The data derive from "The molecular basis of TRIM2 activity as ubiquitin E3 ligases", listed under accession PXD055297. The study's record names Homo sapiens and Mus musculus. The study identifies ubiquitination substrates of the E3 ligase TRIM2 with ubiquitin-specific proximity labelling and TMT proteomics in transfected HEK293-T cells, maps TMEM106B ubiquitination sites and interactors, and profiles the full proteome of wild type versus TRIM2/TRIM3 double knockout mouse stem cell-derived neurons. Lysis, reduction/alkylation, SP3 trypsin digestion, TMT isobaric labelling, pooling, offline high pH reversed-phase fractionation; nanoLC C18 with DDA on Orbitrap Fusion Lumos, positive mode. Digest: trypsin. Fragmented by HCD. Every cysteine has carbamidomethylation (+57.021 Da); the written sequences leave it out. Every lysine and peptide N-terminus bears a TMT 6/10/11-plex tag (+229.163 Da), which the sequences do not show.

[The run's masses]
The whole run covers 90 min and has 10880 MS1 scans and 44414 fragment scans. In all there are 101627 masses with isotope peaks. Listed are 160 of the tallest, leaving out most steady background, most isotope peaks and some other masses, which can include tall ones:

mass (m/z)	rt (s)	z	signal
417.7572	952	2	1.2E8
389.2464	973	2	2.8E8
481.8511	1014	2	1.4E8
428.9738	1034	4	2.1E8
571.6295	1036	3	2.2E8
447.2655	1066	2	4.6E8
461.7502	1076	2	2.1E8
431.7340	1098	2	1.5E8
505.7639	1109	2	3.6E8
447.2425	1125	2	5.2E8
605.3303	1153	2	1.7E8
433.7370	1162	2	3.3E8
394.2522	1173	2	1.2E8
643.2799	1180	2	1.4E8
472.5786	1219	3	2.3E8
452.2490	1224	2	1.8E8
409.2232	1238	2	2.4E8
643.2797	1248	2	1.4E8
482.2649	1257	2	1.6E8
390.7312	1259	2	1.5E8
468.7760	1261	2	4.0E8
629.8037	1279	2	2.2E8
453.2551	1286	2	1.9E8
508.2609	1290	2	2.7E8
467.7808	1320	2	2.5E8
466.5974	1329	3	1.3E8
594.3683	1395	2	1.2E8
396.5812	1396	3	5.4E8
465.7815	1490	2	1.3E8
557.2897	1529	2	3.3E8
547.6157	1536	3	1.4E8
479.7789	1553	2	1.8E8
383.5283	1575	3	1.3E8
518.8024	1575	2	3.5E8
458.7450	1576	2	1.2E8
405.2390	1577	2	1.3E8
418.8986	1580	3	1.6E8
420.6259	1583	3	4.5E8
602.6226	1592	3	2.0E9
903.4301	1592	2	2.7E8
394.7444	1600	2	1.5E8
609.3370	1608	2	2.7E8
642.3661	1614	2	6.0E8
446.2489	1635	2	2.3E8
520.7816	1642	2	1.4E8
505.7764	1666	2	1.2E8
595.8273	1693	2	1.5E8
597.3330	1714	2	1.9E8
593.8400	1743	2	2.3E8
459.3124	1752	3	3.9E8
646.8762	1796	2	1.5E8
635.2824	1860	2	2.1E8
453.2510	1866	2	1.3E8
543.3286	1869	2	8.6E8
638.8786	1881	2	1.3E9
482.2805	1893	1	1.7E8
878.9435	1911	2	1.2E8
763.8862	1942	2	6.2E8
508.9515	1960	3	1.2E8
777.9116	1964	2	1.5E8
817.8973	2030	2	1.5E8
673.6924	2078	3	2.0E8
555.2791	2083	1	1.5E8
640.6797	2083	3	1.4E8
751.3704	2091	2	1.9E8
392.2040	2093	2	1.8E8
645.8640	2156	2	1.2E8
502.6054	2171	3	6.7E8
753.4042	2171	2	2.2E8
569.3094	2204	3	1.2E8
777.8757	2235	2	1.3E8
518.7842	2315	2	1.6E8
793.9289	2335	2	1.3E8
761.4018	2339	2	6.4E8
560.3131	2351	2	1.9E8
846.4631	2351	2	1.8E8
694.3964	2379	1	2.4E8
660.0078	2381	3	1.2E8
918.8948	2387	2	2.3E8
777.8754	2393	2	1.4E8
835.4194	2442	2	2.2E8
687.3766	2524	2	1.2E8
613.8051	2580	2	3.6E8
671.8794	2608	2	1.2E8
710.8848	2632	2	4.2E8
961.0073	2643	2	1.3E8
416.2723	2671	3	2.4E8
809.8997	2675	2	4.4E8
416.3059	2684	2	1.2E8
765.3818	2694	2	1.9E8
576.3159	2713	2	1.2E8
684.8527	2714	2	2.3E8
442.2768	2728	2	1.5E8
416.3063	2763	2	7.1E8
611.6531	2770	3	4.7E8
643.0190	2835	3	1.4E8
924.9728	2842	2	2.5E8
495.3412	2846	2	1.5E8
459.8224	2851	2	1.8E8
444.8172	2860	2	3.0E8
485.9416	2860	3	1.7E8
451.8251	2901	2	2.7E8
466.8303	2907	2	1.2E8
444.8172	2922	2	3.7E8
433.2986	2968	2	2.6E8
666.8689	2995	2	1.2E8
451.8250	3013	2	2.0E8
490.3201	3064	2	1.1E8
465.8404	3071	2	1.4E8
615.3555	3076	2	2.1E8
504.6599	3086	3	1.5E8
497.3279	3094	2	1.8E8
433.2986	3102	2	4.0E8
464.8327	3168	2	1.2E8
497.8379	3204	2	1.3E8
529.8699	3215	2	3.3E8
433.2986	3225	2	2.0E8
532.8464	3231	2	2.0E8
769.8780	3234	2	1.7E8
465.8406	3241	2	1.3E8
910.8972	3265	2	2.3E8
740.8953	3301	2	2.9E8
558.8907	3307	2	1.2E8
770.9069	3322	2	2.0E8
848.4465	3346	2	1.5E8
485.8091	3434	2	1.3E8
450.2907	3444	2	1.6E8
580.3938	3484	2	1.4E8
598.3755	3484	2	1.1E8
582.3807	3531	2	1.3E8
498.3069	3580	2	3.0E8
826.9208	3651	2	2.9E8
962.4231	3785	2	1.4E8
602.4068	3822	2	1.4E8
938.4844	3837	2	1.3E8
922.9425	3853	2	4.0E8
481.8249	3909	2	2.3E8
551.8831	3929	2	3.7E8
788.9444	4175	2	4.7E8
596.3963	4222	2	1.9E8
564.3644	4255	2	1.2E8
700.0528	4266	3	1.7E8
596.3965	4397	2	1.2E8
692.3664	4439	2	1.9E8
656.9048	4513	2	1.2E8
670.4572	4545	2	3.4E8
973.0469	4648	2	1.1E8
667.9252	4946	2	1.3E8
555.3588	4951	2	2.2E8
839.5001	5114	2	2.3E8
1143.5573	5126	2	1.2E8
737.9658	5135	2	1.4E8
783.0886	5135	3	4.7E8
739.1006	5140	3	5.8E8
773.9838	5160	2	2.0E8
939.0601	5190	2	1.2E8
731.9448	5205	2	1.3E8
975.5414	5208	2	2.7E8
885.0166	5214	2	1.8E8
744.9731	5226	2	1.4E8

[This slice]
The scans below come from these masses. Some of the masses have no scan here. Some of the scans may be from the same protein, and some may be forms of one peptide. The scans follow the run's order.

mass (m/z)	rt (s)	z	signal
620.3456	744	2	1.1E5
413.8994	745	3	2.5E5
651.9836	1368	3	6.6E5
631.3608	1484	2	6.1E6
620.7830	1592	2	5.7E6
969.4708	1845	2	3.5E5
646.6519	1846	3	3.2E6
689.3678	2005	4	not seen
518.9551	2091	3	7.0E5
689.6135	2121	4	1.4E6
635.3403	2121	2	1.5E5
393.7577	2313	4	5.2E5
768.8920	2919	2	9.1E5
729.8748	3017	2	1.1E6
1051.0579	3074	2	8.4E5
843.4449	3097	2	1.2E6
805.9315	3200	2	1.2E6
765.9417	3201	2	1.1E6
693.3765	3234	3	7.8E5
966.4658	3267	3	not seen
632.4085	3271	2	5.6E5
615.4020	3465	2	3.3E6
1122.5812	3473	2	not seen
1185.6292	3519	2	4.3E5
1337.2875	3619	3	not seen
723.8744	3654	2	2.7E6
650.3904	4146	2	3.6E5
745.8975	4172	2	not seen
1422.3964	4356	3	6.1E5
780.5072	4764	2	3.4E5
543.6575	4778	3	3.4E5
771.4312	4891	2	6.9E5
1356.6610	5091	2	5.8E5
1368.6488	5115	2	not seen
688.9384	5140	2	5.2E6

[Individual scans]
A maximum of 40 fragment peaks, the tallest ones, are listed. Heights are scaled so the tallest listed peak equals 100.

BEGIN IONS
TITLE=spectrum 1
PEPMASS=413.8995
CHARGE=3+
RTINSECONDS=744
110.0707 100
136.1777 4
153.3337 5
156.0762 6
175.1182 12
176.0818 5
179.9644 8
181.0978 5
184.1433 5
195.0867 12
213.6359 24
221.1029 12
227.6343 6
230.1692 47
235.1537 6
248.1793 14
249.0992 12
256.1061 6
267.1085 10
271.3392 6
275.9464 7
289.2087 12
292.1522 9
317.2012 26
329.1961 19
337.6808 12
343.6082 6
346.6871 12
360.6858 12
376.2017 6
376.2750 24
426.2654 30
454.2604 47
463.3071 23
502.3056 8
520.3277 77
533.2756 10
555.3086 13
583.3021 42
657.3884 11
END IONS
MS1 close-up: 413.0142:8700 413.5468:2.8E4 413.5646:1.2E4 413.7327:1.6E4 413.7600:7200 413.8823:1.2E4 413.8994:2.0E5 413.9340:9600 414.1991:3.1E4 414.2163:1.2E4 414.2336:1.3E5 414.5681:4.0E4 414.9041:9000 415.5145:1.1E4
Annotation:
376.2750: y1
463.3071: y2
520.3277: y3
657.3884: y4
329.1961: y4²⁺
317.2012: b1
454.2604: b2
227.6343: b2²⁺
583.3021: b3
292.1522: b3²⁺
360.6858: b4²⁺
289.2087: a1
426.2654: a2
555.3086: a3
195.0867: internal HG
249.0992: internal HE-H2O
267.1085: internal HE
110.0707: imm H
230.1692: tag ion
Candidate: SHEHGSK
Estimated confidence: 0.99
Other possibilities: none
Protein: E3 ubiquitin-protein ligase MSL2 (Msl2, Q69ZF8)

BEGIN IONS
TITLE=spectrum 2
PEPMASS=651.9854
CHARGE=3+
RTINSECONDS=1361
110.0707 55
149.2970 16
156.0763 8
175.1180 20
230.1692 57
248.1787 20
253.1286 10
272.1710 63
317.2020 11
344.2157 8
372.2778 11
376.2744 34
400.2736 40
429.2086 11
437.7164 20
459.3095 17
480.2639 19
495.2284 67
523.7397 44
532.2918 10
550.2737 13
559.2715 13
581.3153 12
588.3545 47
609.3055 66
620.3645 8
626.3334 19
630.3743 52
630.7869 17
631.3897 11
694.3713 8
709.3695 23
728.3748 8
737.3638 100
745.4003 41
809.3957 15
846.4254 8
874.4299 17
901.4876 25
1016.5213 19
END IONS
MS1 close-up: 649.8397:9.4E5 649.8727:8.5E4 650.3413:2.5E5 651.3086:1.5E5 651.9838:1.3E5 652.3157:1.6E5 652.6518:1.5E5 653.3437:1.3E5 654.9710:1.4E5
Annotation:
376.2744: y1
694.3713: y4
809.3957: y5
317.2020: b1
480.2639: b2
609.3055: b3
737.3638: b4
874.4299: b5
437.7164: b5²⁺
495.2284: b6²⁺
523.7397: b7²⁺
630.7869: b9²⁺
459.3095: y2-CH4SO
630.3743: y4-CH4SO
745.4003: y5-CH4SO
901.4876: y7-CH4SO
1016.5213: y8-CH4SO
581.3153: a3
709.3695: a4
846.4254: a5
110.0707: imm H
230.1692: tag ion
Candidate: SYEQHN[Deamidated]GVDGNM[Oxidation]K
Estimated confidence: 0.99
Other possibilities: none
Protein: Metastasis-associated protein MTA1 (Mta1, Q8K4B0)

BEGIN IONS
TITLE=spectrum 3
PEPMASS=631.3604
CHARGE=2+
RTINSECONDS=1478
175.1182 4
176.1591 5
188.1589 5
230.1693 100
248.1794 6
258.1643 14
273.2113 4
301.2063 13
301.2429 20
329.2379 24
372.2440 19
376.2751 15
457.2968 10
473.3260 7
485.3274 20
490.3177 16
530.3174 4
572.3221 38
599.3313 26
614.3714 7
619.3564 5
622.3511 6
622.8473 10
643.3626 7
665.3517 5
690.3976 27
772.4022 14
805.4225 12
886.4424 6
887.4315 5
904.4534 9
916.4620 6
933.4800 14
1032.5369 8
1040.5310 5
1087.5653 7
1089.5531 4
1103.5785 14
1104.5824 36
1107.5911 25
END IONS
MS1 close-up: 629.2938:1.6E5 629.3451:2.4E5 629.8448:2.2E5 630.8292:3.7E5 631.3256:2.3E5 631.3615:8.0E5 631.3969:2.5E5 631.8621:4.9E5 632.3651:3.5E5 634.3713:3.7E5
Annotation:
376.2751: y1
490.3177: y2
619.3564: y3
690.3976: y4
805.4225: y5
933.4800: y6
329.2379: b1
457.2968: b2
572.3221: b3
643.3626: b4
772.4022: b5
886.4424: b6
916.4620: y6-NH3
301.2429: a1
622.3511: p-H2O²⁺
622.8473: p-NH3²⁺
230.1693: tag ion
Candidate: VQDAENK
Estimated confidence: 0.99
Other possibilities: none
Protein: ERO1-like protein alpha (Ero1a, Q8R180)

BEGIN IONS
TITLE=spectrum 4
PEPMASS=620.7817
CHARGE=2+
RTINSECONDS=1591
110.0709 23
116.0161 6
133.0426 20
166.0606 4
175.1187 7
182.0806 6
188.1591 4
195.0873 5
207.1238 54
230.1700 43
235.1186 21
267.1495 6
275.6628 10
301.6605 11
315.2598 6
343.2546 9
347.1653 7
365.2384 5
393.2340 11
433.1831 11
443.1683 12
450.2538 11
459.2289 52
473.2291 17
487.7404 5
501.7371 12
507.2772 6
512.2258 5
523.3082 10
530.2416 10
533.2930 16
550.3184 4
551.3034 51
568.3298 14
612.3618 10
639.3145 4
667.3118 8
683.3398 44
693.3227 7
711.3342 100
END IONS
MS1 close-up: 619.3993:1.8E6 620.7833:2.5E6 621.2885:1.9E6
Annotation:
182.0806: y1
433.1831: y4
530.2416: y5
393.2340: b1
450.2538: b2
551.3034: b3
711.3342: b4
473.2291: b6²⁺
501.7371: b7²⁺
533.2930: b3-H2O
693.3227: b4-H2O
365.2384: a1
523.3082: a3
683.3398: a4
195.0873: internal HG
207.1238: internal PH-CO
235.1186: internal PH
110.0709: imm H
133.0426: imm C(cam)
230.1700: tag ion
Candidate: YGTCPHGGY
Estimated confidence: 0.99
Other possibilities: none
Protein: Asparagine--tRNA ligase, cytoplasmic (Nars1, Q8BP47)

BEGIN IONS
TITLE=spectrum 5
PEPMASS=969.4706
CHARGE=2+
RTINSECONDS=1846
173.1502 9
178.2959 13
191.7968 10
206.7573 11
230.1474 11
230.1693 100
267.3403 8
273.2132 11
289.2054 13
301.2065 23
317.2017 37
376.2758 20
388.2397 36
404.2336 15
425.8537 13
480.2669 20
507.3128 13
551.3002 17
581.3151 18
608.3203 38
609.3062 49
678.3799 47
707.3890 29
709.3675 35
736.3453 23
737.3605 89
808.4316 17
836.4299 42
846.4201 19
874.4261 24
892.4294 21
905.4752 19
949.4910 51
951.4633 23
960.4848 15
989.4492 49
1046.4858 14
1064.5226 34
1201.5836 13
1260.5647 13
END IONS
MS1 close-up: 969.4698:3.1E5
Compared with scan 2, this peptide measures about 16.01 Da lighter. Recurring here: that scan's b1, b2, b3, b4, b5 and y1. Shifted by that mass: that scan's y4 to 678.3799.
Annotation:
376.2758: y1
507.3128: y2
678.3799: y4
949.4910: y7
1064.5226: y8
1201.5836: y9
317.2017: b1
480.2669: b2
609.3062: b3
737.3605: b4
874.4261: b5
989.4492: b6
1046.4858: b7
1260.5647: b9
289.2054: a1
581.3151: a3
709.3675: a4
230.1693: tag ion
Candidate: SYEQHN[Deamidated]GVDGNMK
Estimated confidence: 0.99
Other possibilities: none
Protein: Metastasis-associated protein MTA1 (Mta1, Q8K4B0)

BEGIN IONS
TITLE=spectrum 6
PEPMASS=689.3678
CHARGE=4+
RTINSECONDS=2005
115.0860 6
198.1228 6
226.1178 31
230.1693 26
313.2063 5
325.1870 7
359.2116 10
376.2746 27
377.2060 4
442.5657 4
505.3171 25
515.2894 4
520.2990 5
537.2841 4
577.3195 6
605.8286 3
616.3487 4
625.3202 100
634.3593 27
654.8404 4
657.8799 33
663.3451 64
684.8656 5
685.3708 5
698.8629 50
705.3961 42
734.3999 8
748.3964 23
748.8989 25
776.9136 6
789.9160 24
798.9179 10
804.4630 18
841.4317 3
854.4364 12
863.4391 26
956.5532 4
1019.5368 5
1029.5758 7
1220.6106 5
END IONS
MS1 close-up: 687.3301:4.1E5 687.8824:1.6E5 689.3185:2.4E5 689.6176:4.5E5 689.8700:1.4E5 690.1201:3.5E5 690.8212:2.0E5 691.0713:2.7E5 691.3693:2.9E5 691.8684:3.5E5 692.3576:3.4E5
Annotation:
376.2746: y1
505.3171: y2
634.3593: y3
705.3961: y4
804.4630: y5
1029.5758: y7
515.2894: y7²⁺
520.2990: b5²⁺
577.3195: b6²⁺
605.8286: b7²⁺
663.3451: b8²⁺
442.5657: b8³⁺
698.8629: b9²⁺
748.3964: b10²⁺
798.9179: b11²⁺
863.4391: b12²⁺
616.3487: y3-H2O
789.9160: b11-H2O²⁺
854.4364: b12-H2O²⁺
684.8656: p-H2O⁴⁺
198.1228: internal PQ-CO
226.1178: internal PQ
325.1870: internal PQV
230.1693: tag ion
748.8989: b10²⁺ iso1
Candidate: KGHEENGDAVTEPQVAEEK
Estimated confidence: 0.99
Other possibilities: none
Protein: ATP-binding cassette sub-family F member 2 (Abcf2, Q99LE6)

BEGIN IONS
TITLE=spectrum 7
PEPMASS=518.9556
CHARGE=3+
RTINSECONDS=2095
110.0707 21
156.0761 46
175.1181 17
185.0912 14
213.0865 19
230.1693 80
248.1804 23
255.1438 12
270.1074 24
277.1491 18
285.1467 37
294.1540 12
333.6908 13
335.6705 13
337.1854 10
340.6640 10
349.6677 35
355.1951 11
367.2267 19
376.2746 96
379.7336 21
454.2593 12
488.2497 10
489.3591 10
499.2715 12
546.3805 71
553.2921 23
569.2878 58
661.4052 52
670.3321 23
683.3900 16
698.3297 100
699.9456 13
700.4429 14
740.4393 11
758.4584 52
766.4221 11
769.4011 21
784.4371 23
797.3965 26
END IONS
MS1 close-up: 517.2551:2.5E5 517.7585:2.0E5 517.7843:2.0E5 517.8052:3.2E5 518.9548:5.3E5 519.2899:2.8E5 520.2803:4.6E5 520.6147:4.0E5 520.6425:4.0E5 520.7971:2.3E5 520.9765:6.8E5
Annotation:
376.2746: y1
489.3591: y2
546.3805: y3
661.4052: y4
758.4584: y5
379.7336: y5²⁺
367.2267: b1
454.2593: b2
569.2878: b3
285.1467: b3²⁺
698.3297: b4
349.6677: b4²⁺
797.3965: b5
340.6640: b4-H2O²⁺
670.3321: a4
769.4011: a5
185.0912: internal PD-CO
213.0865: internal PD
270.1074: internal PDG
110.0707: imm H
230.1693: tag ion
Candidate: HSDEVPDGIK
Estimated confidence: 0.99
Other possibilities: none
Protein: ERO1-like protein alpha (Ero1a, Q8R180)

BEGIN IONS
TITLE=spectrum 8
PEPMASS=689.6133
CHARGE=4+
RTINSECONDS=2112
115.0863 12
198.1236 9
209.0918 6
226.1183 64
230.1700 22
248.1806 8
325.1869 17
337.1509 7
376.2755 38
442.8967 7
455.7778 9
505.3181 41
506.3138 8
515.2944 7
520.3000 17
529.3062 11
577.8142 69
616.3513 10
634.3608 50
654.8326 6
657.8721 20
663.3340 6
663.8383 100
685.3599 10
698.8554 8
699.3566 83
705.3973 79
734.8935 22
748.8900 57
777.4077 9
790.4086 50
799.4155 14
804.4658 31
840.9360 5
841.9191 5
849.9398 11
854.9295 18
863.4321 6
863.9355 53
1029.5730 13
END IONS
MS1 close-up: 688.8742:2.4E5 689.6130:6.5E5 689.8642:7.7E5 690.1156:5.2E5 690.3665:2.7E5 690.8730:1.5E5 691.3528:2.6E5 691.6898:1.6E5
Relative to scan 6, the neutral mass is about 0.98 Da heavier. The peaks in common include scan 6's b5²⁺, y1, y2, y3, y4, y5, y7 and y7²⁺. Shifted by that mass, divided by the ion's charge: scan 6's b6²⁺ to 577.8142, b8²⁺ to 663.8383, b8³⁺ to 442.8967, b9²⁺ to 699.3566, b10²⁺ to 748.8900.
Annotation:
376.2755: y1
505.3181: y2
634.3608: y3
705.3973: y4
804.4658: y5
1029.5730: y7
515.2944: y7²⁺
455.7778: b4²⁺
520.3000: b5²⁺
577.8142: b6²⁺
663.8383: b8²⁺
442.8967: b8³⁺
699.3566: b9²⁺
748.8900: b10²⁺
799.4155: b11²⁺
863.9355: b12²⁺
616.3513: y3-H2O
654.8326: b8-H2O²⁺
790.4086: b11-H2O²⁺
854.9295: b12-H2O²⁺
685.3599: p-NH3⁴⁺
198.1236: internal PQ-CO
226.1183: internal PQ
325.1869: internal PQV
230.1700: tag ion
Candidate: KGHEEN[Deamidated]GDAVTEPQVAEEK
Estimated confidence: 0.99
Other possibilities: none
Protein: ATP-binding cassette sub-family F member 2 (Abcf2, Q99LE6)

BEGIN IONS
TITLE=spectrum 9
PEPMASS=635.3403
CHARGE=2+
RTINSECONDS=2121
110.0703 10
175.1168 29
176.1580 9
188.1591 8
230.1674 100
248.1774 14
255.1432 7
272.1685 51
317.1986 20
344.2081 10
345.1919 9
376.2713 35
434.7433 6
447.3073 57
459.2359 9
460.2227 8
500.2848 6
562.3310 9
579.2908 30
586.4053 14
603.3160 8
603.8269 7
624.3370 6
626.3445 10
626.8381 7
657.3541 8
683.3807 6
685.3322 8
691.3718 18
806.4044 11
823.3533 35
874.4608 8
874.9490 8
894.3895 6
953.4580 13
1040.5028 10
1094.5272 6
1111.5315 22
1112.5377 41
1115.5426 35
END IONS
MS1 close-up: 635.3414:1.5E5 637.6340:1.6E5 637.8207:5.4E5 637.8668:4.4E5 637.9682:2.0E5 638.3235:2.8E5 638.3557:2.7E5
Annotation:
376.2713: y1
447.3073: y2
562.3310: y3
691.3718: y4
806.4044: y5
953.4580: y6
317.1986: b1
579.2908: b3
823.3533: b5
894.3895: b6
230.1674: tag ion
Candidate: SFDEDAK
Estimated confidence: 0.99
Other possibilities: none
Protein: Chromatin-remodeling ATPase INO80 (Ino80, Q6ZPV2)

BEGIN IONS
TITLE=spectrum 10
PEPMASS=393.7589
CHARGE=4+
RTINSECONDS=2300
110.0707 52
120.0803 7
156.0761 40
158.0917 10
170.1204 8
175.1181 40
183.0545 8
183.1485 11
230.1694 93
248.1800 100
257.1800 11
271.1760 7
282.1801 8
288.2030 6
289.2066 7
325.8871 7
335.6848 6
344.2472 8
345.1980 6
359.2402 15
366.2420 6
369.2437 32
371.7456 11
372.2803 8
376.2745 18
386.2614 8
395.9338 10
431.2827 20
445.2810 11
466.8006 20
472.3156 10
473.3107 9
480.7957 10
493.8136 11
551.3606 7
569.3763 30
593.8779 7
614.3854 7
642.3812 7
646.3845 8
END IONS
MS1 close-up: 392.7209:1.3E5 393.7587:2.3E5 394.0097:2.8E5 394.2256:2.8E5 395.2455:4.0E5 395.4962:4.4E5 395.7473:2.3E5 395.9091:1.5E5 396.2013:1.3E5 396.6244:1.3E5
Annotation:
175.1181: y1
288.2030: y2
359.2402: y3
569.3763: y5
593.8779: y8²⁺
646.3845: b3
158.0917: y1-NH3
271.1760: y2-NH3
493.8136: b4-NH3²⁺
282.1801: internal PIA
230.1694: tag ion
Candidate: RPYKPIALR
Estimated confidence: 0.99
Other possibilities: none
Protein: Metastasis-associated protein MTA1 (Mta1, Q8K4B0)

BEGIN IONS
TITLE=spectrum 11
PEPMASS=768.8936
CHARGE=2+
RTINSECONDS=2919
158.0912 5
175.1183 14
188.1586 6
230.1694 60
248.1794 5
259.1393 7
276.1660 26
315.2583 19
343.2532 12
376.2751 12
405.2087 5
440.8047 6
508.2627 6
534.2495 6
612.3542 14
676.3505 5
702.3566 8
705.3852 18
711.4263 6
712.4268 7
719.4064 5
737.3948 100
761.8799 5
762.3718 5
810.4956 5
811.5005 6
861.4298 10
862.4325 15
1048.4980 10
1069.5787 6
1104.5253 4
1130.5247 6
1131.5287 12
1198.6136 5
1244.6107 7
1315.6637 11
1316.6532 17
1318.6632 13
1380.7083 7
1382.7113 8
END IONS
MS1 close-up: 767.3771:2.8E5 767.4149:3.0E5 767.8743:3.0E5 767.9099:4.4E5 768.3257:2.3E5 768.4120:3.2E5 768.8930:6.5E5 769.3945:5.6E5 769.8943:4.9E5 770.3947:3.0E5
Annotation:
175.1183: y1
276.1660: y2
405.2087: y3
534.2495: y4
861.4298: y7
343.2532: b1
676.3505: b4
158.0912: y1-NH3
259.1393: y2-NH3
1130.5247: y10-CH4SO
612.3542: b4-CH4SO
711.4263: b5-CH4SO
810.4956: b6-CH4SO
315.2583: a1
230.1694: tag ion
Candidate: LM[Oxidation]ADVVEEETR
Estimated confidence: 0.99
Other possibilities: none
Protein: mRNA-decapping enzyme 1A (Dcp1a, Q91YD3)

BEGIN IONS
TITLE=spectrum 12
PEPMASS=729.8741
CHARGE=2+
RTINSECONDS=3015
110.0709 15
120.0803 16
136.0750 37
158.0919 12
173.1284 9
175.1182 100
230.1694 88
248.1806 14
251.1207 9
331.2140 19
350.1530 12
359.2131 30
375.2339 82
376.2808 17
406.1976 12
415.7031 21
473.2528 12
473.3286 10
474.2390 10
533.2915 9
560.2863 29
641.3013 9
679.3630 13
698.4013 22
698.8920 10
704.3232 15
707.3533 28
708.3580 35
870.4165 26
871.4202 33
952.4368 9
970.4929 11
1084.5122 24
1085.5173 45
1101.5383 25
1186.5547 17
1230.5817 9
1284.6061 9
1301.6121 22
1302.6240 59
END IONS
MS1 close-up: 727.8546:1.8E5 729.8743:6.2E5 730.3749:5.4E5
Annotation:
175.1182: y1
375.2339: y3
359.2131: b1
473.2528: b2
560.2863: b3
707.3533: b4
870.4165: b5
1084.5122: b7
158.0919: y1-NH3
331.2140: a1
679.3630: a4
120.0803: imm F
136.0750: imm Y
230.1694: tag ion
Candidate: ENSFYVDTVR
Estimated confidence: 0.99
Other possibilities: none
Protein: DNA polymerase epsilon catalytic subunit A (Pole, Q9WVF7)

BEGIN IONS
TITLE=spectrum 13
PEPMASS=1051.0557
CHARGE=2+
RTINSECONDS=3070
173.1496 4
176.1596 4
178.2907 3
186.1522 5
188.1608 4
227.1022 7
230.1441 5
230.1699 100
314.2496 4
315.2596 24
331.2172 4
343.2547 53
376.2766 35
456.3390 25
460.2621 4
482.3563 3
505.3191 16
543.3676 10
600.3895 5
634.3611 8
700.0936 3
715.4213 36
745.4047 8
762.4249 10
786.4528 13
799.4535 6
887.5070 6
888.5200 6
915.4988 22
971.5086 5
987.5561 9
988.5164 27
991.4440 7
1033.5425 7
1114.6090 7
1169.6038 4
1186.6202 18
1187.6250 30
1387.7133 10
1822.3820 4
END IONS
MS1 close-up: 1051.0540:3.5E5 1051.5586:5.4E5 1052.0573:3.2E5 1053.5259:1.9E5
Annotation:
376.2766: y1
505.3191: y2
634.3611: y3
762.4249: y4
988.5164: y6
1186.6202: y8
343.2547: b1
456.3390: b2
543.3676: b3
600.3895: b4
715.4213: b5
786.4528: b6
915.4988: b7
315.2596: a1
887.5070: a7
227.1022: internal EP
230.1699: tag ion
Candidate: LISGDAEPTPEQEEK
Estimated confidence: 0.99
Other possibilities: none
Protein: E3 ubiquitin-protein ligase MYCBP2 (Mycbp2, Q7TPH6)

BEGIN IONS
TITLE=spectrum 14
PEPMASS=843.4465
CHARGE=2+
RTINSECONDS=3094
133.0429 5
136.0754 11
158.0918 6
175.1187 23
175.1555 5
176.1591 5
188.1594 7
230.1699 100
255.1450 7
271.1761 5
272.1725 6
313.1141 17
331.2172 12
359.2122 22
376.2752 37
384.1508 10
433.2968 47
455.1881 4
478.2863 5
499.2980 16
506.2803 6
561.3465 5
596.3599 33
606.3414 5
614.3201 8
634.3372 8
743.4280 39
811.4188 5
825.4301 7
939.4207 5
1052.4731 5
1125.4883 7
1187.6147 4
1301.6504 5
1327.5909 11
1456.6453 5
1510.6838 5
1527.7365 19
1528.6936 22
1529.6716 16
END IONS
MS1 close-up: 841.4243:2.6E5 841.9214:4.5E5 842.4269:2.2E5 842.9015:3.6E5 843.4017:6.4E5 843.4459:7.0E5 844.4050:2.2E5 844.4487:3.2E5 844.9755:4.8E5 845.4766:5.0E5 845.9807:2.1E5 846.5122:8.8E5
Annotation: none made
Candidate: unidentified

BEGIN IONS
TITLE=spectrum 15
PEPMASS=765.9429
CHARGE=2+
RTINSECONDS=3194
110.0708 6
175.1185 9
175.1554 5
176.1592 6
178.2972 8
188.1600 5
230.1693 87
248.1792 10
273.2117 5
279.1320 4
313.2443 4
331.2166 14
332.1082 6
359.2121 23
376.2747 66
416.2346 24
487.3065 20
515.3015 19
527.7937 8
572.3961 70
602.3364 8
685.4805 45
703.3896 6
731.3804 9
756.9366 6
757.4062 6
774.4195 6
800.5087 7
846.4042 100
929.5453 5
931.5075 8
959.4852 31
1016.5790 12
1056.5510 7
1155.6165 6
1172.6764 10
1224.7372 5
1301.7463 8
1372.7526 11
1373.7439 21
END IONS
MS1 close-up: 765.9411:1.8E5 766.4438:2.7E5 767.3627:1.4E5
Annotation:
376.2747: y1
572.3961: y3
685.4805: y4
800.5087: y5
929.5453: y6
1016.5790: y7
1172.6764: y9
359.2121: b1
416.2346: b2
515.3015: b3
602.3364: b4
731.3804: b5
846.4042: b6
959.4852: b7
1056.5510: b8
1155.6165: b9
331.2166: a1
487.3065: a3
756.9366: p-H2O²⁺
332.1082: internal SED
230.1693: tag ion
Candidate: EGVSEDLPVK
Estimated confidence: 0.99
Other possibilities: none
Protein: E3 ubiquitin-protein ligase MYCBP2 (Mycbp2, Q7TPH6)

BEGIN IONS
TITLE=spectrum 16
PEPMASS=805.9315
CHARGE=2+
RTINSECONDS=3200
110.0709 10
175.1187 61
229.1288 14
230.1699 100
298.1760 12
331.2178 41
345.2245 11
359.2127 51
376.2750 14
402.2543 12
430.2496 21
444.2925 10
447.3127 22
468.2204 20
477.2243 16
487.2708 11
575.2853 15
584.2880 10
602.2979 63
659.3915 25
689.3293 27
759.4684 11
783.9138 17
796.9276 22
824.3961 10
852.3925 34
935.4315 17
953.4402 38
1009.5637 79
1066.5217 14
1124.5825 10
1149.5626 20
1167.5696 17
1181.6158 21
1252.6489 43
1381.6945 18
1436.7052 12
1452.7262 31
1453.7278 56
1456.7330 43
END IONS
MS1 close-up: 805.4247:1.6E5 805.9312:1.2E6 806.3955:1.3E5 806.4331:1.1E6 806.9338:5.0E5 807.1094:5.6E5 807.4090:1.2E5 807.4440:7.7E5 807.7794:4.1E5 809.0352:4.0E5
Annotation:
175.1187: y1
345.2245: y3
444.2925: y4
759.4684: y7
1009.5637: y9
1124.5825: y10
1181.6158: y11
1252.6489: y12
359.2127: b1
430.2496: b2
487.2708: b3
602.2979: b4
689.3293: b5
852.3925: b6
953.4402: b7
1066.5217: b8
1167.5696: b9
229.1288: y2-NH3
584.2880: b4-H2O
935.4315: b7-H2O
1149.5626: b9-H2O
331.2178: a1
402.2543: a2
824.3961: a6
796.9276: p-H2O²⁺
230.1699: tag ion
Candidate: EAGDSYTLTVVAR
Estimated confidence: 0.99
Other possibilities: none
Protein: Protocadherin-10 (PCDH10, Q9P2E7, Homo sapiens)

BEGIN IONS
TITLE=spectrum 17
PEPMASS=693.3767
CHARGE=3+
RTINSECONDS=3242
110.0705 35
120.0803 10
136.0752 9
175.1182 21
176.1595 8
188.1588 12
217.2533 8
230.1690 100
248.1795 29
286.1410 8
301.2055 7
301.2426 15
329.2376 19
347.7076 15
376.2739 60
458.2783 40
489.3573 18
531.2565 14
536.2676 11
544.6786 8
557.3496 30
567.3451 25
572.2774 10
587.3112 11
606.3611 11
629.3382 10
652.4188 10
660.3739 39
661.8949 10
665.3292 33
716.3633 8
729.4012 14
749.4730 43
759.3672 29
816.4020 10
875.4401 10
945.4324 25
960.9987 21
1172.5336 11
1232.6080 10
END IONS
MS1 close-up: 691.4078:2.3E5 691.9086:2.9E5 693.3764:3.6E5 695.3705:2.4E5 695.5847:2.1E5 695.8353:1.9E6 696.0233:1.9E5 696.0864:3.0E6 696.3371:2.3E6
Annotation:
376.2739: y1
489.3573: y2
652.4188: y3
749.4730: y4
567.3451: y7²⁺
660.3739: y9²⁺
875.4401: y13²⁺
329.2376: b1
458.2783: b2
759.3672: b5
945.4324: b7
665.3292: b10²⁺
301.2426: a1
136.0752: imm Y
230.1690: tag ion
Candidate: VEEGDGEIRDPYLK
Estimated confidence: 0.99
Other possibilities: none
Protein: Adenylate cyclase type 2 (Adcy2, Q80TL1)

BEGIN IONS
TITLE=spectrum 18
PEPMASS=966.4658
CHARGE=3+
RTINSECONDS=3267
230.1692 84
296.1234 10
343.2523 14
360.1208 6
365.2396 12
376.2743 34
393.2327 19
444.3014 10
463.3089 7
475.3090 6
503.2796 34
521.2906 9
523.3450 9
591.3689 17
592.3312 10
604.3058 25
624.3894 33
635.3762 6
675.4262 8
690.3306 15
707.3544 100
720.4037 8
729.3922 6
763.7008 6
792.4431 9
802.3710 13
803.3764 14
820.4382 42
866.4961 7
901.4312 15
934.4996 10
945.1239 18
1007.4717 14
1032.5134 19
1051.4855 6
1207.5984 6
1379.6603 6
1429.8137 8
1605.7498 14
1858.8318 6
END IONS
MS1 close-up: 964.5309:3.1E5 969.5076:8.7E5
Annotation:
376.2743: y1
463.3089: y2
591.3689: y3
720.4037: y4
503.2796: y6²⁺
1207.5984: y8
604.3058: y8²⁺
1379.6603: y10
690.3306: y10²⁺
1605.7498: y12
803.3764: y12²⁺
393.2327: b1
521.2906: b2
592.3312: b3
707.3544: b4
820.4382: b5
1032.5134: b7
365.2396: a1
792.4431: a5
360.1208: internal PDM[Oxidation]
230.1692: tag ion
Candidate: YQADIPDM[Oxidation]LPEGDSDEREQSK
Estimated confidence: 0.99
Other possibilities: none
Protein: a variant or close relative of Metastasis-associated protein MTA1 (Mta1, Q8K4B0)

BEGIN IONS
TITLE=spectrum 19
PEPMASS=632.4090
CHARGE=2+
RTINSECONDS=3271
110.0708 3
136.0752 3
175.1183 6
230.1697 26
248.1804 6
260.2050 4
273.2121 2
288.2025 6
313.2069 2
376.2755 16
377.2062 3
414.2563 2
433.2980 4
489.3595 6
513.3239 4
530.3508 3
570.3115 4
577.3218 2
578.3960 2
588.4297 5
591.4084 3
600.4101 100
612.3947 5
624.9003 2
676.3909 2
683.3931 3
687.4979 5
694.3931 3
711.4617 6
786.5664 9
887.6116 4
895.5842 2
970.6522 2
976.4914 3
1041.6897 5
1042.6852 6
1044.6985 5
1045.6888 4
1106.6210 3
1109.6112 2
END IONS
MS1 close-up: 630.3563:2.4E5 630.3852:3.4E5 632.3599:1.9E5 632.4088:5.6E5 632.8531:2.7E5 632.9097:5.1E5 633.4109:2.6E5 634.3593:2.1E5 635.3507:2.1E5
Annotation:
376.2755: y1
489.3595: y2
588.4297: y3
687.4979: y4
786.5664: y5
887.6116: y6
377.2062: b1
577.3218: b3
676.3909: b4
414.2563: b2-CH4SO
513.3239: b3-CH4SO
612.3947: b4-CH4SO
711.4617: b5-CH4SO
600.4101: p-CH4SO²⁺
230.1697: tag ion
Candidate: M[Oxidation]TVVVLK
Estimated confidence: 0.99
Other possibilities: none
Protein: Synaptotagmin-11 (Syt11, Q9R0N3)

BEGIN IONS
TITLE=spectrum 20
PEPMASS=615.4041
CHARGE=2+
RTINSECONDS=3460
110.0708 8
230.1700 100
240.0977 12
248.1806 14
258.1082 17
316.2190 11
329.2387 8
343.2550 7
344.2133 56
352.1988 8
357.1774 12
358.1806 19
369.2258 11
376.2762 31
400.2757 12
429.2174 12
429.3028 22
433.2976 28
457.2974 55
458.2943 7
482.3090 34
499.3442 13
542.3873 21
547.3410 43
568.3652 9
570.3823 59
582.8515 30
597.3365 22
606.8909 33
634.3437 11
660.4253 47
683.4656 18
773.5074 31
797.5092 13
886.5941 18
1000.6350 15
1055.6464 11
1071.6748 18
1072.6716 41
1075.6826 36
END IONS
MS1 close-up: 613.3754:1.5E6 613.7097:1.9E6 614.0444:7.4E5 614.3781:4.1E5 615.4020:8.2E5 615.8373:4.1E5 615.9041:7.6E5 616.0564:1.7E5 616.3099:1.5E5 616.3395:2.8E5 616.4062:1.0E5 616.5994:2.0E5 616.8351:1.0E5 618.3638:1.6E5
Annotation:
376.2762: y1
433.2976: y2
547.3410: y3
660.4253: y4
773.5074: y5
886.5941: y6
344.2133: b1
457.2974: b2
570.3823: b3
683.4656: b4
797.5092: b5
316.2190: a1
429.3028: a2
542.3873: a3
606.8909: p-NH3²⁺
230.1700: tag ion
Candidate: NLLLNGK
Estimated confidence: 0.90
Other possibilities: NIIINGK, probability 0.10
Mass alone cannot separate the I and L versions.
Protein: Metastasis-associated protein MTA1 (Mta1, Q8K4B0) (or a close relative)

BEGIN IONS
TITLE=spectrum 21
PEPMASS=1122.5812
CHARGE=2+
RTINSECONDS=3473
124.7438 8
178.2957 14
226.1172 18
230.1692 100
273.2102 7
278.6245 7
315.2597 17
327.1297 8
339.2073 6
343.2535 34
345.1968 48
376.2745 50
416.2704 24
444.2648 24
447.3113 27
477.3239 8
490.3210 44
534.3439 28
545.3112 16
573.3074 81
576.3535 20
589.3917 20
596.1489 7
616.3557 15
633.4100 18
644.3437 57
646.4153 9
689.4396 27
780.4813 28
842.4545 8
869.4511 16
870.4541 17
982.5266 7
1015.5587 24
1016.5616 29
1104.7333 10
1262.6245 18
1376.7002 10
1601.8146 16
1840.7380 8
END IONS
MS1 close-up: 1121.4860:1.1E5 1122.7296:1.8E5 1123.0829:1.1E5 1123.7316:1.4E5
Annotation:
376.2745: y1
447.3113: y2
576.3535: y3
689.4396: y4
1015.5587: y7
1262.6245: y9
345.1968: b1
444.2648: b2
573.3074: b3
644.3437: b4
869.4511: b6
416.2704: a2
545.3112: a3
226.1172: internal PQ
327.1297: internal PND
230.1692: tag ion
870.4541: b6 iso1
1016.5616: y7 iso1
Candidate: DVEAPQISCPNDIEAK
Estimated confidence: 0.99
Other possibilities: none
Protein: Sushi, von Willebrand factor type A, EGF and pentraxin domain-containing protein 1 (Svep1, A2AVA0)

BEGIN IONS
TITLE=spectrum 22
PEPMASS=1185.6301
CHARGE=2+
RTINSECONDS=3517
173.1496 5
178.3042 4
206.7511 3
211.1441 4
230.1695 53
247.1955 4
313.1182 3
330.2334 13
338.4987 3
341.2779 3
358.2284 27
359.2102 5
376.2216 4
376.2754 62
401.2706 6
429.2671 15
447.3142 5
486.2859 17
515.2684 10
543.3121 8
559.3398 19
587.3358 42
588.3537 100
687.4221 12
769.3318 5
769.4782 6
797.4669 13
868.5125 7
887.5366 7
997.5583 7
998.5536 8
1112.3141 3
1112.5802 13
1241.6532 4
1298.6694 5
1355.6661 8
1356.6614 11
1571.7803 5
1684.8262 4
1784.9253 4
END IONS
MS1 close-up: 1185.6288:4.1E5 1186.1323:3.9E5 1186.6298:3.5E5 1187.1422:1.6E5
Annotation:
376.2754: y1
588.3537: y3
687.4221: y4
887.5366: y6
358.2284: b1
429.2671: b2
486.2859: b3
587.3358: b4
797.4669: b6
868.5125: b7
997.5583: b8
1112.5802: b9
1355.6661: b11
1241.6532: y9-NH3
330.2334: a1
401.2706: a2
559.3398: a4
769.4782: a6
211.1441: internal PL
230.1695: tag ion
998.5536: b8 iso1
1356.6614: b11 iso1
Candidate: QAGTPLAEDQDQSLVPDK
Estimated confidence: 0.99
Other possibilities: none
Protein: Protein FAM193A (Fam193a, Q3UMC7)

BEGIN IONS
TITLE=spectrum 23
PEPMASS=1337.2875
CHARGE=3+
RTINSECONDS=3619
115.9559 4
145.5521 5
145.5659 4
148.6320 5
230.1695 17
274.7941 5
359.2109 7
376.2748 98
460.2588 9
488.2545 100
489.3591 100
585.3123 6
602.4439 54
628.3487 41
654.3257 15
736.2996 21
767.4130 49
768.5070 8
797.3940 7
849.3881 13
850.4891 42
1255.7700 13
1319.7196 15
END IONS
Annotation: none made
Candidate: no peptide assigned

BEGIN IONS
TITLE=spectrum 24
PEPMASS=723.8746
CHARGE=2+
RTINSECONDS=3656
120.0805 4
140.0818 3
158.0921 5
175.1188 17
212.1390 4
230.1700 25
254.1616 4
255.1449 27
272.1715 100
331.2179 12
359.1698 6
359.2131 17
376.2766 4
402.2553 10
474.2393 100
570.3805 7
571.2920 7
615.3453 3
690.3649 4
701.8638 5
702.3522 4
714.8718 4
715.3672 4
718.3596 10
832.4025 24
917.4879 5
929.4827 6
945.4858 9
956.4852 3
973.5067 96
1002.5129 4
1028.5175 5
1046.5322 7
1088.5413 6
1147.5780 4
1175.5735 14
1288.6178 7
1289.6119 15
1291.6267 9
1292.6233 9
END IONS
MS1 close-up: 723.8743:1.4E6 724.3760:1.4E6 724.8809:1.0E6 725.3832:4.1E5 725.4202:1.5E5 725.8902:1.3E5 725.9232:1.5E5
Annotation:
175.1188: y1
272.1715: y2
615.3453: y5
973.5067: y8
1088.5413: y9
359.2131: b1
474.2393: b2
571.2920: b3
718.3596: b4
832.4025: b5
945.4858: b6
1046.5322: b7
1175.5735: b8
158.0921: y1-NH3
254.1616: y2-H2O
255.1449: y2-NH3
956.4852: y8-NH3
1028.5175: b7-H2O
331.2179: a1
690.3649: a4
917.4879: a6
1147.5780: a8
714.8718: p-H2O²⁺
715.3672: p-NH3²⁺
359.1698: internal PFN
120.0805: imm F
230.1700: tag ion
Candidate: EDPFNLTEPR
Estimated confidence: 0.99
Other possibilities: none
Protein: Zinc finger protein 281 (Znf281, Q99LI5)

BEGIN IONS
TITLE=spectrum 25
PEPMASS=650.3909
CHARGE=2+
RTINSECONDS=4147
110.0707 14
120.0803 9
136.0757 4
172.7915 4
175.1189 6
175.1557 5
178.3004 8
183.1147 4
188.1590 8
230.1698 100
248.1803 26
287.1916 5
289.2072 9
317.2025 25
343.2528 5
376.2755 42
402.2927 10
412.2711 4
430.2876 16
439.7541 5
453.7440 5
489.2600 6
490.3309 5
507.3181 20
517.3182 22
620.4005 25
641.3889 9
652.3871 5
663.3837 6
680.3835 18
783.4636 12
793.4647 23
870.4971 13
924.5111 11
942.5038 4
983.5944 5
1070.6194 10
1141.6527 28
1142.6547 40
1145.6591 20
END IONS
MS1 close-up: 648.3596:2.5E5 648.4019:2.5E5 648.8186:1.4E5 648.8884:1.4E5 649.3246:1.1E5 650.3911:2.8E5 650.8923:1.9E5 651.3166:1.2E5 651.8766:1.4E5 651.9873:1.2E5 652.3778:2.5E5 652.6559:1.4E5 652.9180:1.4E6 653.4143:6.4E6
Annotation:
376.2755: y1
507.3181: y2
620.4005: y3
783.4636: y4
870.4971: y5
317.2025: b1
430.2876: b2
517.3182: b3
680.3835: b4
793.4647: b5
924.5111: b6
412.2711: b2-H2O
289.2072: a1
402.2927: a2
652.3871: a4
641.3889: p-H2O²⁺
136.0757: imm Y
230.1698: tag ion
Candidate: SLSYLMK
Estimated confidence: 0.99
Other possibilities: none
Protein: MAGUK p55 subfamily member 3 (Mpp3, O88910)

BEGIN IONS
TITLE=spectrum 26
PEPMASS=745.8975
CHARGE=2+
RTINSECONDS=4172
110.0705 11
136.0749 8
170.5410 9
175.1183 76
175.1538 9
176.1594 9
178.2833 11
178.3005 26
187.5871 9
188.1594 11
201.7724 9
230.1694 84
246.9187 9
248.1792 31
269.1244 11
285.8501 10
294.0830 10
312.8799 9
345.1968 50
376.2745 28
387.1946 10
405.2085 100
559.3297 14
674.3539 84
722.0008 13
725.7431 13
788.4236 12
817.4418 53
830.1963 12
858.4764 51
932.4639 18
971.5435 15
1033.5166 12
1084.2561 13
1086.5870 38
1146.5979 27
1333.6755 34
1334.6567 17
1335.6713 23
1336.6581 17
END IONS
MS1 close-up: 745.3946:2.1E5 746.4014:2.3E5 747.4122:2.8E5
Annotation:
175.1183: y1
405.2085: y3
817.4418: y7
932.4639: y8
1033.5166: y9
1146.5979: y10
345.1968: b1
559.3297: b3
674.3539: b4
858.4764: b6
1086.5870: b8
387.1946: y3-H2O
230.1694: tag ion
Candidate: DLTDALLDTER
Estimated confidence: 0.99
Other possibilities: none
Protein: Autophagy-related protein 2 homolog A (Atg2a, Q6P4T0)

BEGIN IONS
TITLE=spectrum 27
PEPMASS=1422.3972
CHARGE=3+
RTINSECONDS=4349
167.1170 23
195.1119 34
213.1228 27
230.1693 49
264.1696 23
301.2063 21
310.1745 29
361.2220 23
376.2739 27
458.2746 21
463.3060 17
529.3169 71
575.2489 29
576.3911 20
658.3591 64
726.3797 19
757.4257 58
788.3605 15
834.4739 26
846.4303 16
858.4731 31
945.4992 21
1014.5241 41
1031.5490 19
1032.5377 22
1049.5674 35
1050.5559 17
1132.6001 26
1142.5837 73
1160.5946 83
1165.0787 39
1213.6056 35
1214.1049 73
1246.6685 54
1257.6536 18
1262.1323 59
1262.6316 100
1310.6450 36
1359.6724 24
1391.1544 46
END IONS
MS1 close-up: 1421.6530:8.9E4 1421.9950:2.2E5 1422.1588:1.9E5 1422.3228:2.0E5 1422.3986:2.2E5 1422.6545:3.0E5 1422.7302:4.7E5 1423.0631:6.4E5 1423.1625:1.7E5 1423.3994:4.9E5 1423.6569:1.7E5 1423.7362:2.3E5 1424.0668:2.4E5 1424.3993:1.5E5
Annotation:
376.2739: y1
463.3060: y2
576.3911: y3
834.4739: y5
1246.6685: y9
1165.0787: y19²⁺
1213.6056: y20²⁺
1262.1323: y21²⁺
301.2063: b1
529.3169: b3
658.3591: b4
757.4257: b5
858.4731: b6
945.4992: b7
1032.5377: b8
1160.5946: b9
1257.6536: b10
1014.5241: b8-H2O
1142.5837: b9-H2O
1132.6001: a9
167.1170: internal PP-CO
195.1119: internal PP
230.1693: tag ion
1214.1049: y20²⁺ iso1
1262.6316: y21²⁺ iso1
Candidate: ALDEVTSSQPPPPPPPPPPTQEAQETTPSLDEELSK
Estimated confidence: 0.99
Other possibilities: none
Protein: Drebrin (Dbn1, Q9QXS6)

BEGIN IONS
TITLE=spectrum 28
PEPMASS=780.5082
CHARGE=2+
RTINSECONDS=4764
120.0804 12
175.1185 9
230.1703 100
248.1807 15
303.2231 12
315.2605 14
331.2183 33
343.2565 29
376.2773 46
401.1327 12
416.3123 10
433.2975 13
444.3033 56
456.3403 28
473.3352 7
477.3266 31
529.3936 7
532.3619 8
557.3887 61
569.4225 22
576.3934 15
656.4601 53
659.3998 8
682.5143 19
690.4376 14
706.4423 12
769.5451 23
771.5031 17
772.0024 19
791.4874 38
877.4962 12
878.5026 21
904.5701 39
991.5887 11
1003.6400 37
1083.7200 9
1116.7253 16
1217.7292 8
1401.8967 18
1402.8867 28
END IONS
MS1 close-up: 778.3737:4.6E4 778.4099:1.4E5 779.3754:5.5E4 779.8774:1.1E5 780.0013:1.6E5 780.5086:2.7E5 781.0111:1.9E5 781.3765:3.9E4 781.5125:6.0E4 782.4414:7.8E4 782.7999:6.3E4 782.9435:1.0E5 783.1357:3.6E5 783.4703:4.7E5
Annotation:
376.2773: y1
477.3266: y2
576.3934: y3
690.4376: y4
791.4874: y5
904.5701: y6
1003.6400: y7
1116.7253: y8
331.2183: b1
444.3033: b2
557.3887: b3
656.4601: b4
769.5451: b5
303.2231: a1
416.3123: a2
529.3936: a3
771.5031: p-H2O²⁺
772.0024: p-NH3²⁺
230.1703: tag ion
Candidate: TLIVLTNVTK
Estimated confidence: 0.99
Other possibilities: none
Protein: Motile sperm domain-containing protein 2 (Mospd2, Q9CWP6)

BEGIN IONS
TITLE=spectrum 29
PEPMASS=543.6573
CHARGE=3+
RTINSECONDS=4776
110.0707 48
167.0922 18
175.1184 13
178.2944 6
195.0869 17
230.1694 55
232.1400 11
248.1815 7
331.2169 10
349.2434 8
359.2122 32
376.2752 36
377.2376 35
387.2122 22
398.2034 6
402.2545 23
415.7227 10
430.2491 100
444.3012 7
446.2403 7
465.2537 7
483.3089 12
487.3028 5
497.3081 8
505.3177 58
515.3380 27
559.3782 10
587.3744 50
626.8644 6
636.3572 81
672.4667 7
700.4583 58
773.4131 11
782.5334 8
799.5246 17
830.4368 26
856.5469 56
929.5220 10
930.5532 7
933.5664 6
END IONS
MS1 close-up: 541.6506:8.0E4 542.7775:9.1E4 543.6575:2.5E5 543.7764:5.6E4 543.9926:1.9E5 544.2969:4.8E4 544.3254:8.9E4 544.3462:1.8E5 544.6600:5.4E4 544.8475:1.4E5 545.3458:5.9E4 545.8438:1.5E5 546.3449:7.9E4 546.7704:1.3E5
Annotation:
376.2752: y1
505.3177: y2
636.3572: y3
773.4131: y4
387.2122: y4²⁺
830.4368: y5
415.7227: y5²⁺
465.2537: y6²⁺
626.8644: y9²⁺
377.2376: b1
587.3744: b3
700.4583: b4
799.5246: b5
856.5469: b6
497.3081: b7²⁺
487.3028: y2-H2O
349.2434: a1
559.3782: a3
672.4667: a4
167.0922: internal GH-CO
195.0869: internal GH
110.0707: imm H
230.1694: tag ion
Candidate: FPLLVGHMEK
Estimated confidence: 0.99
Other possibilities: none
Protein: E3 ubiquitin-protein ligase MYCBP2 (Mycbp2, Q7TPH6)

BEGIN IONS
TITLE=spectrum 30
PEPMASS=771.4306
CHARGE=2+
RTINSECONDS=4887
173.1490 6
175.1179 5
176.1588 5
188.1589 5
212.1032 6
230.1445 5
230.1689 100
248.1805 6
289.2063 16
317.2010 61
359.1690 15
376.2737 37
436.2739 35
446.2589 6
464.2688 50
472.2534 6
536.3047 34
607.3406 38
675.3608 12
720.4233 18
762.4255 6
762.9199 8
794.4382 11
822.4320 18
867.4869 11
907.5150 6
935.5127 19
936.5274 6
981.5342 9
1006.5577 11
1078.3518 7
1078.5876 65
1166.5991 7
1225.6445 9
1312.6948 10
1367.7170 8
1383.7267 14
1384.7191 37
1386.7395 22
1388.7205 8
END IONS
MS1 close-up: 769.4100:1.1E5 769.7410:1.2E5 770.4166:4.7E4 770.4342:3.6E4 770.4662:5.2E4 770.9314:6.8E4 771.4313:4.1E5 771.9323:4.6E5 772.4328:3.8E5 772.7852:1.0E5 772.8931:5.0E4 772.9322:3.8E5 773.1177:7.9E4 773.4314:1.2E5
Annotation:
376.2737: y1
536.3047: y2
607.3406: y3
720.4233: y4
867.4869: y5
981.5342: y6
1078.5876: y7
1225.6445: y8
317.2010: b1
464.2688: b2
675.3608: b4
822.4320: b5
935.5127: b6
1006.5577: b7
446.2589: b2-H2O
289.2063: a1
436.2739: a2
794.4382: a5
907.5150: a6
762.4255: p-H2O²⁺
762.9199: p-NH3²⁺
212.1032: internal PN
359.1690: internal FPN
472.2534: internal PNFL
230.1689: tag ion
Candidate: SFPNFLACK
Estimated confidence: 0.99
Other possibilities: none
Protein: NADH dehydrogenase [ubiquinone] 1 beta subcomplex subunit 7 (Ndufb7, Q9CR61)

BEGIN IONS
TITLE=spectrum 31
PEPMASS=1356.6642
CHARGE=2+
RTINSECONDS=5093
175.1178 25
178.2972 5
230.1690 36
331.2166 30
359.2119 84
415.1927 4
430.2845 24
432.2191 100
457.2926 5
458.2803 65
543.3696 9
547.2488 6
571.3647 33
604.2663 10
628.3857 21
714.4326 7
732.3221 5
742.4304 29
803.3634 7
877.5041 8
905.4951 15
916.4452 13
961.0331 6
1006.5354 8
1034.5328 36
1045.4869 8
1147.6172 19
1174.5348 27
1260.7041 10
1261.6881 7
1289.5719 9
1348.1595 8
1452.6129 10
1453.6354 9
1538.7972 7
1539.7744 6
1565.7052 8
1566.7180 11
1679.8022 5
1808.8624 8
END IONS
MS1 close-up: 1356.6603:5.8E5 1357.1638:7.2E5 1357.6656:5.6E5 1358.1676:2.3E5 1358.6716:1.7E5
Annotation:
175.1178: y1
432.2191: y4
547.2488: y5
604.2663: y6
732.3221: y7
803.3634: y8
916.4452: y9
1045.4869: y10
1174.5348: y11
1289.5719: y12
1452.6129: y13
1565.7052: y14
359.2119: b1
458.2803: b2
571.3647: b3
628.3857: b4
742.4304: b5
905.4951: b6
1034.5328: b7
1147.6172: b8
1260.7041: b9
1538.7972: b11
415.1927: y4-NH3
331.2166: a1
430.2845: a2
543.3696: a3
714.4326: a5
1006.5354: a7
1348.1595: p-NH3²⁺
230.1690: tag ion
1566.7180: y14 iso1
Candidate: EVLGNYEILYDEELAQGDGAER
Estimated confidence: 0.99
Other possibilities: none
Protein: Polyglutamylase complex subunit TTLL1 (Ttll1, Q91V51)

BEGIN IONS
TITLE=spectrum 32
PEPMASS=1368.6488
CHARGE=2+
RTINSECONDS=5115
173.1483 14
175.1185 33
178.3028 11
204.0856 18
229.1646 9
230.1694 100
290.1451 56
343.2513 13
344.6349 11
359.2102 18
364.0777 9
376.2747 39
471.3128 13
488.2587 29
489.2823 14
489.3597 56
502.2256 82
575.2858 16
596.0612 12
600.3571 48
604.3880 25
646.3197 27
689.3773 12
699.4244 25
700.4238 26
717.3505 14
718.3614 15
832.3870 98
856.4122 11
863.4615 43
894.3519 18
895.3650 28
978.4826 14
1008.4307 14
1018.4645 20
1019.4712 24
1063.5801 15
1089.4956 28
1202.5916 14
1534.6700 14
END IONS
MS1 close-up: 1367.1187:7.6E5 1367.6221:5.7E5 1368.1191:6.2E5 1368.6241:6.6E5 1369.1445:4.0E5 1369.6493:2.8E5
Annotation:
376.2747: y1
489.3597: y2
604.3880: y3
863.4615: y6
978.4826: y7
359.2102: b1
488.2587: b2
575.2858: b3
646.3197: b4
717.3505: b5
832.3870: b6
1018.4645: b7
1089.4956: b8
1202.5916: b9
230.1694: tag ion
1019.4712: b7 iso1
Candidate: EESAADWALYTYEDGSDDLK
Estimated confidence: 0.99
Other possibilities: none
Protein: Drebrin (Dbn1, Q9QXS6)

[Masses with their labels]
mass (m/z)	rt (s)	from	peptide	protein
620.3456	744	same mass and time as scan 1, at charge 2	SHEHGSK	Msl2
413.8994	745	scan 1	SHEHGSK	Msl2
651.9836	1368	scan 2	SYEQHN[Deamidated]GVDGNM[Oxidation]K	Mta1
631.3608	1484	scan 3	VQDAENK	Ero1a
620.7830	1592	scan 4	YGTCPHGGY	Nars1
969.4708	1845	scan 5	SYEQHN[Deamidated]GVDGNMK	Mta1
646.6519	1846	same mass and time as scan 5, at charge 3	SYEQHN[Deamidated]GVDGNMK	Mta1
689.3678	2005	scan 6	KGHEENGDAVTEPQVAEEK	Abcf2
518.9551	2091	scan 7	HSDEVPDGIK	Ero1a
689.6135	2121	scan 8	KGHEEN[Deamidated]GDAVTEPQVAEEK	Abcf2
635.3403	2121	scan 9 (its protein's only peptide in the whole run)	SFDEDAK	Ino80 (rests on one peptide)
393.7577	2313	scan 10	RPYKPIALR	Mta1
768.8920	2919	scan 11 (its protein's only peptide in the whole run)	LM[Oxidation]ADVVEEETR	Dcp1a (rests on one peptide)
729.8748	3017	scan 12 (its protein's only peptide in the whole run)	ENSFYVDTVR	Pole (rests on one peptide)
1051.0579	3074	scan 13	LISGDAEPTPEQEEK	Mycbp2
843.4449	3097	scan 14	not assigned	-
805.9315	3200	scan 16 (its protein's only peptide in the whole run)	EAGDSYTLTVVAR	PCDH10 (rests on one peptide)
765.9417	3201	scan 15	EGVSEDLPVK	Mycbp2
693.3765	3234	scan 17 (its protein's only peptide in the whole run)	VEEGDGEIRDPYLK	Adcy2 (rests on one peptide)
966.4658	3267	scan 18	YQADIPDM[Oxidation]LPEGDSDEREQSK	a variant or close relative of Mta1
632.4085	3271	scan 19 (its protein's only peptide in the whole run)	M[Oxidation]TVVVLK	Syt11 (rests on one peptide)
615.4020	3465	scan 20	NLLLNGK	Mta1 (or a close relative)
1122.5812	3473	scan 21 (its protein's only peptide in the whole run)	DVEAPQISCPNDIEAK	Svep1 (rests on one peptide)
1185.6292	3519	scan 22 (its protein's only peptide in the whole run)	QAGTPLAEDQDQSLVPDK	Fam193a (rests on one peptide)
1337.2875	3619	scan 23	not assigned	-
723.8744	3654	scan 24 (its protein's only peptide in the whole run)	EDPFNLTEPR	Znf281 (rests on one peptide)
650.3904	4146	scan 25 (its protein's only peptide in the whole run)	SLSYLMK	Mpp3 (rests on one peptide)
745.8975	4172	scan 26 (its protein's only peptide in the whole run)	DLTDALLDTER	Atg2a (rests on one peptide)
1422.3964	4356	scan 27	ALDEVTSSQPPPPPPPPPPTQEAQETTPSLDEELSK	Dbn1
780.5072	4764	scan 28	TLIVLTNVTK	Mospd2
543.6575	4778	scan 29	FPLLVGHMEK	Mycbp2
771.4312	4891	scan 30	SFPNFLACK	Ndufb7
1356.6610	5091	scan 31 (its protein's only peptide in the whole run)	EVLGNYEILYDEELAQGDGAER	Ttll1 (rests on one peptide)
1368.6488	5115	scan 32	EESAADWALYTYEDGSDDLK	Dbn1
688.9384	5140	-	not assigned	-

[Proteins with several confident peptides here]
- Scans 2, 5, 10, 18 and 20: 4 peptides of Metastasis-associated protein MTA1 (Mta1, Q8K4B0) or of its close relatives.
- Scans 3 and 7: 2 peptides of ERO1-like protein alpha (Ero1a, Q8R180). These scans cover residues 105-114 and 331-337 of its 464 residues.
- Scans 13, 15 and 29: 3 peptides of E3 ubiquitin-protein ligase MYCBP2 (Mycbp2, Q7TPH6). These scans cover residues 1632-1641, 3452-3461 and 3984-3998 of its 4749 residues.
- Scans 27 and 32: 2 peptides of Drebrin (Dbn1, Q9QXS6). These scans cover residues 23-42 and 403-438 of its 706 residues.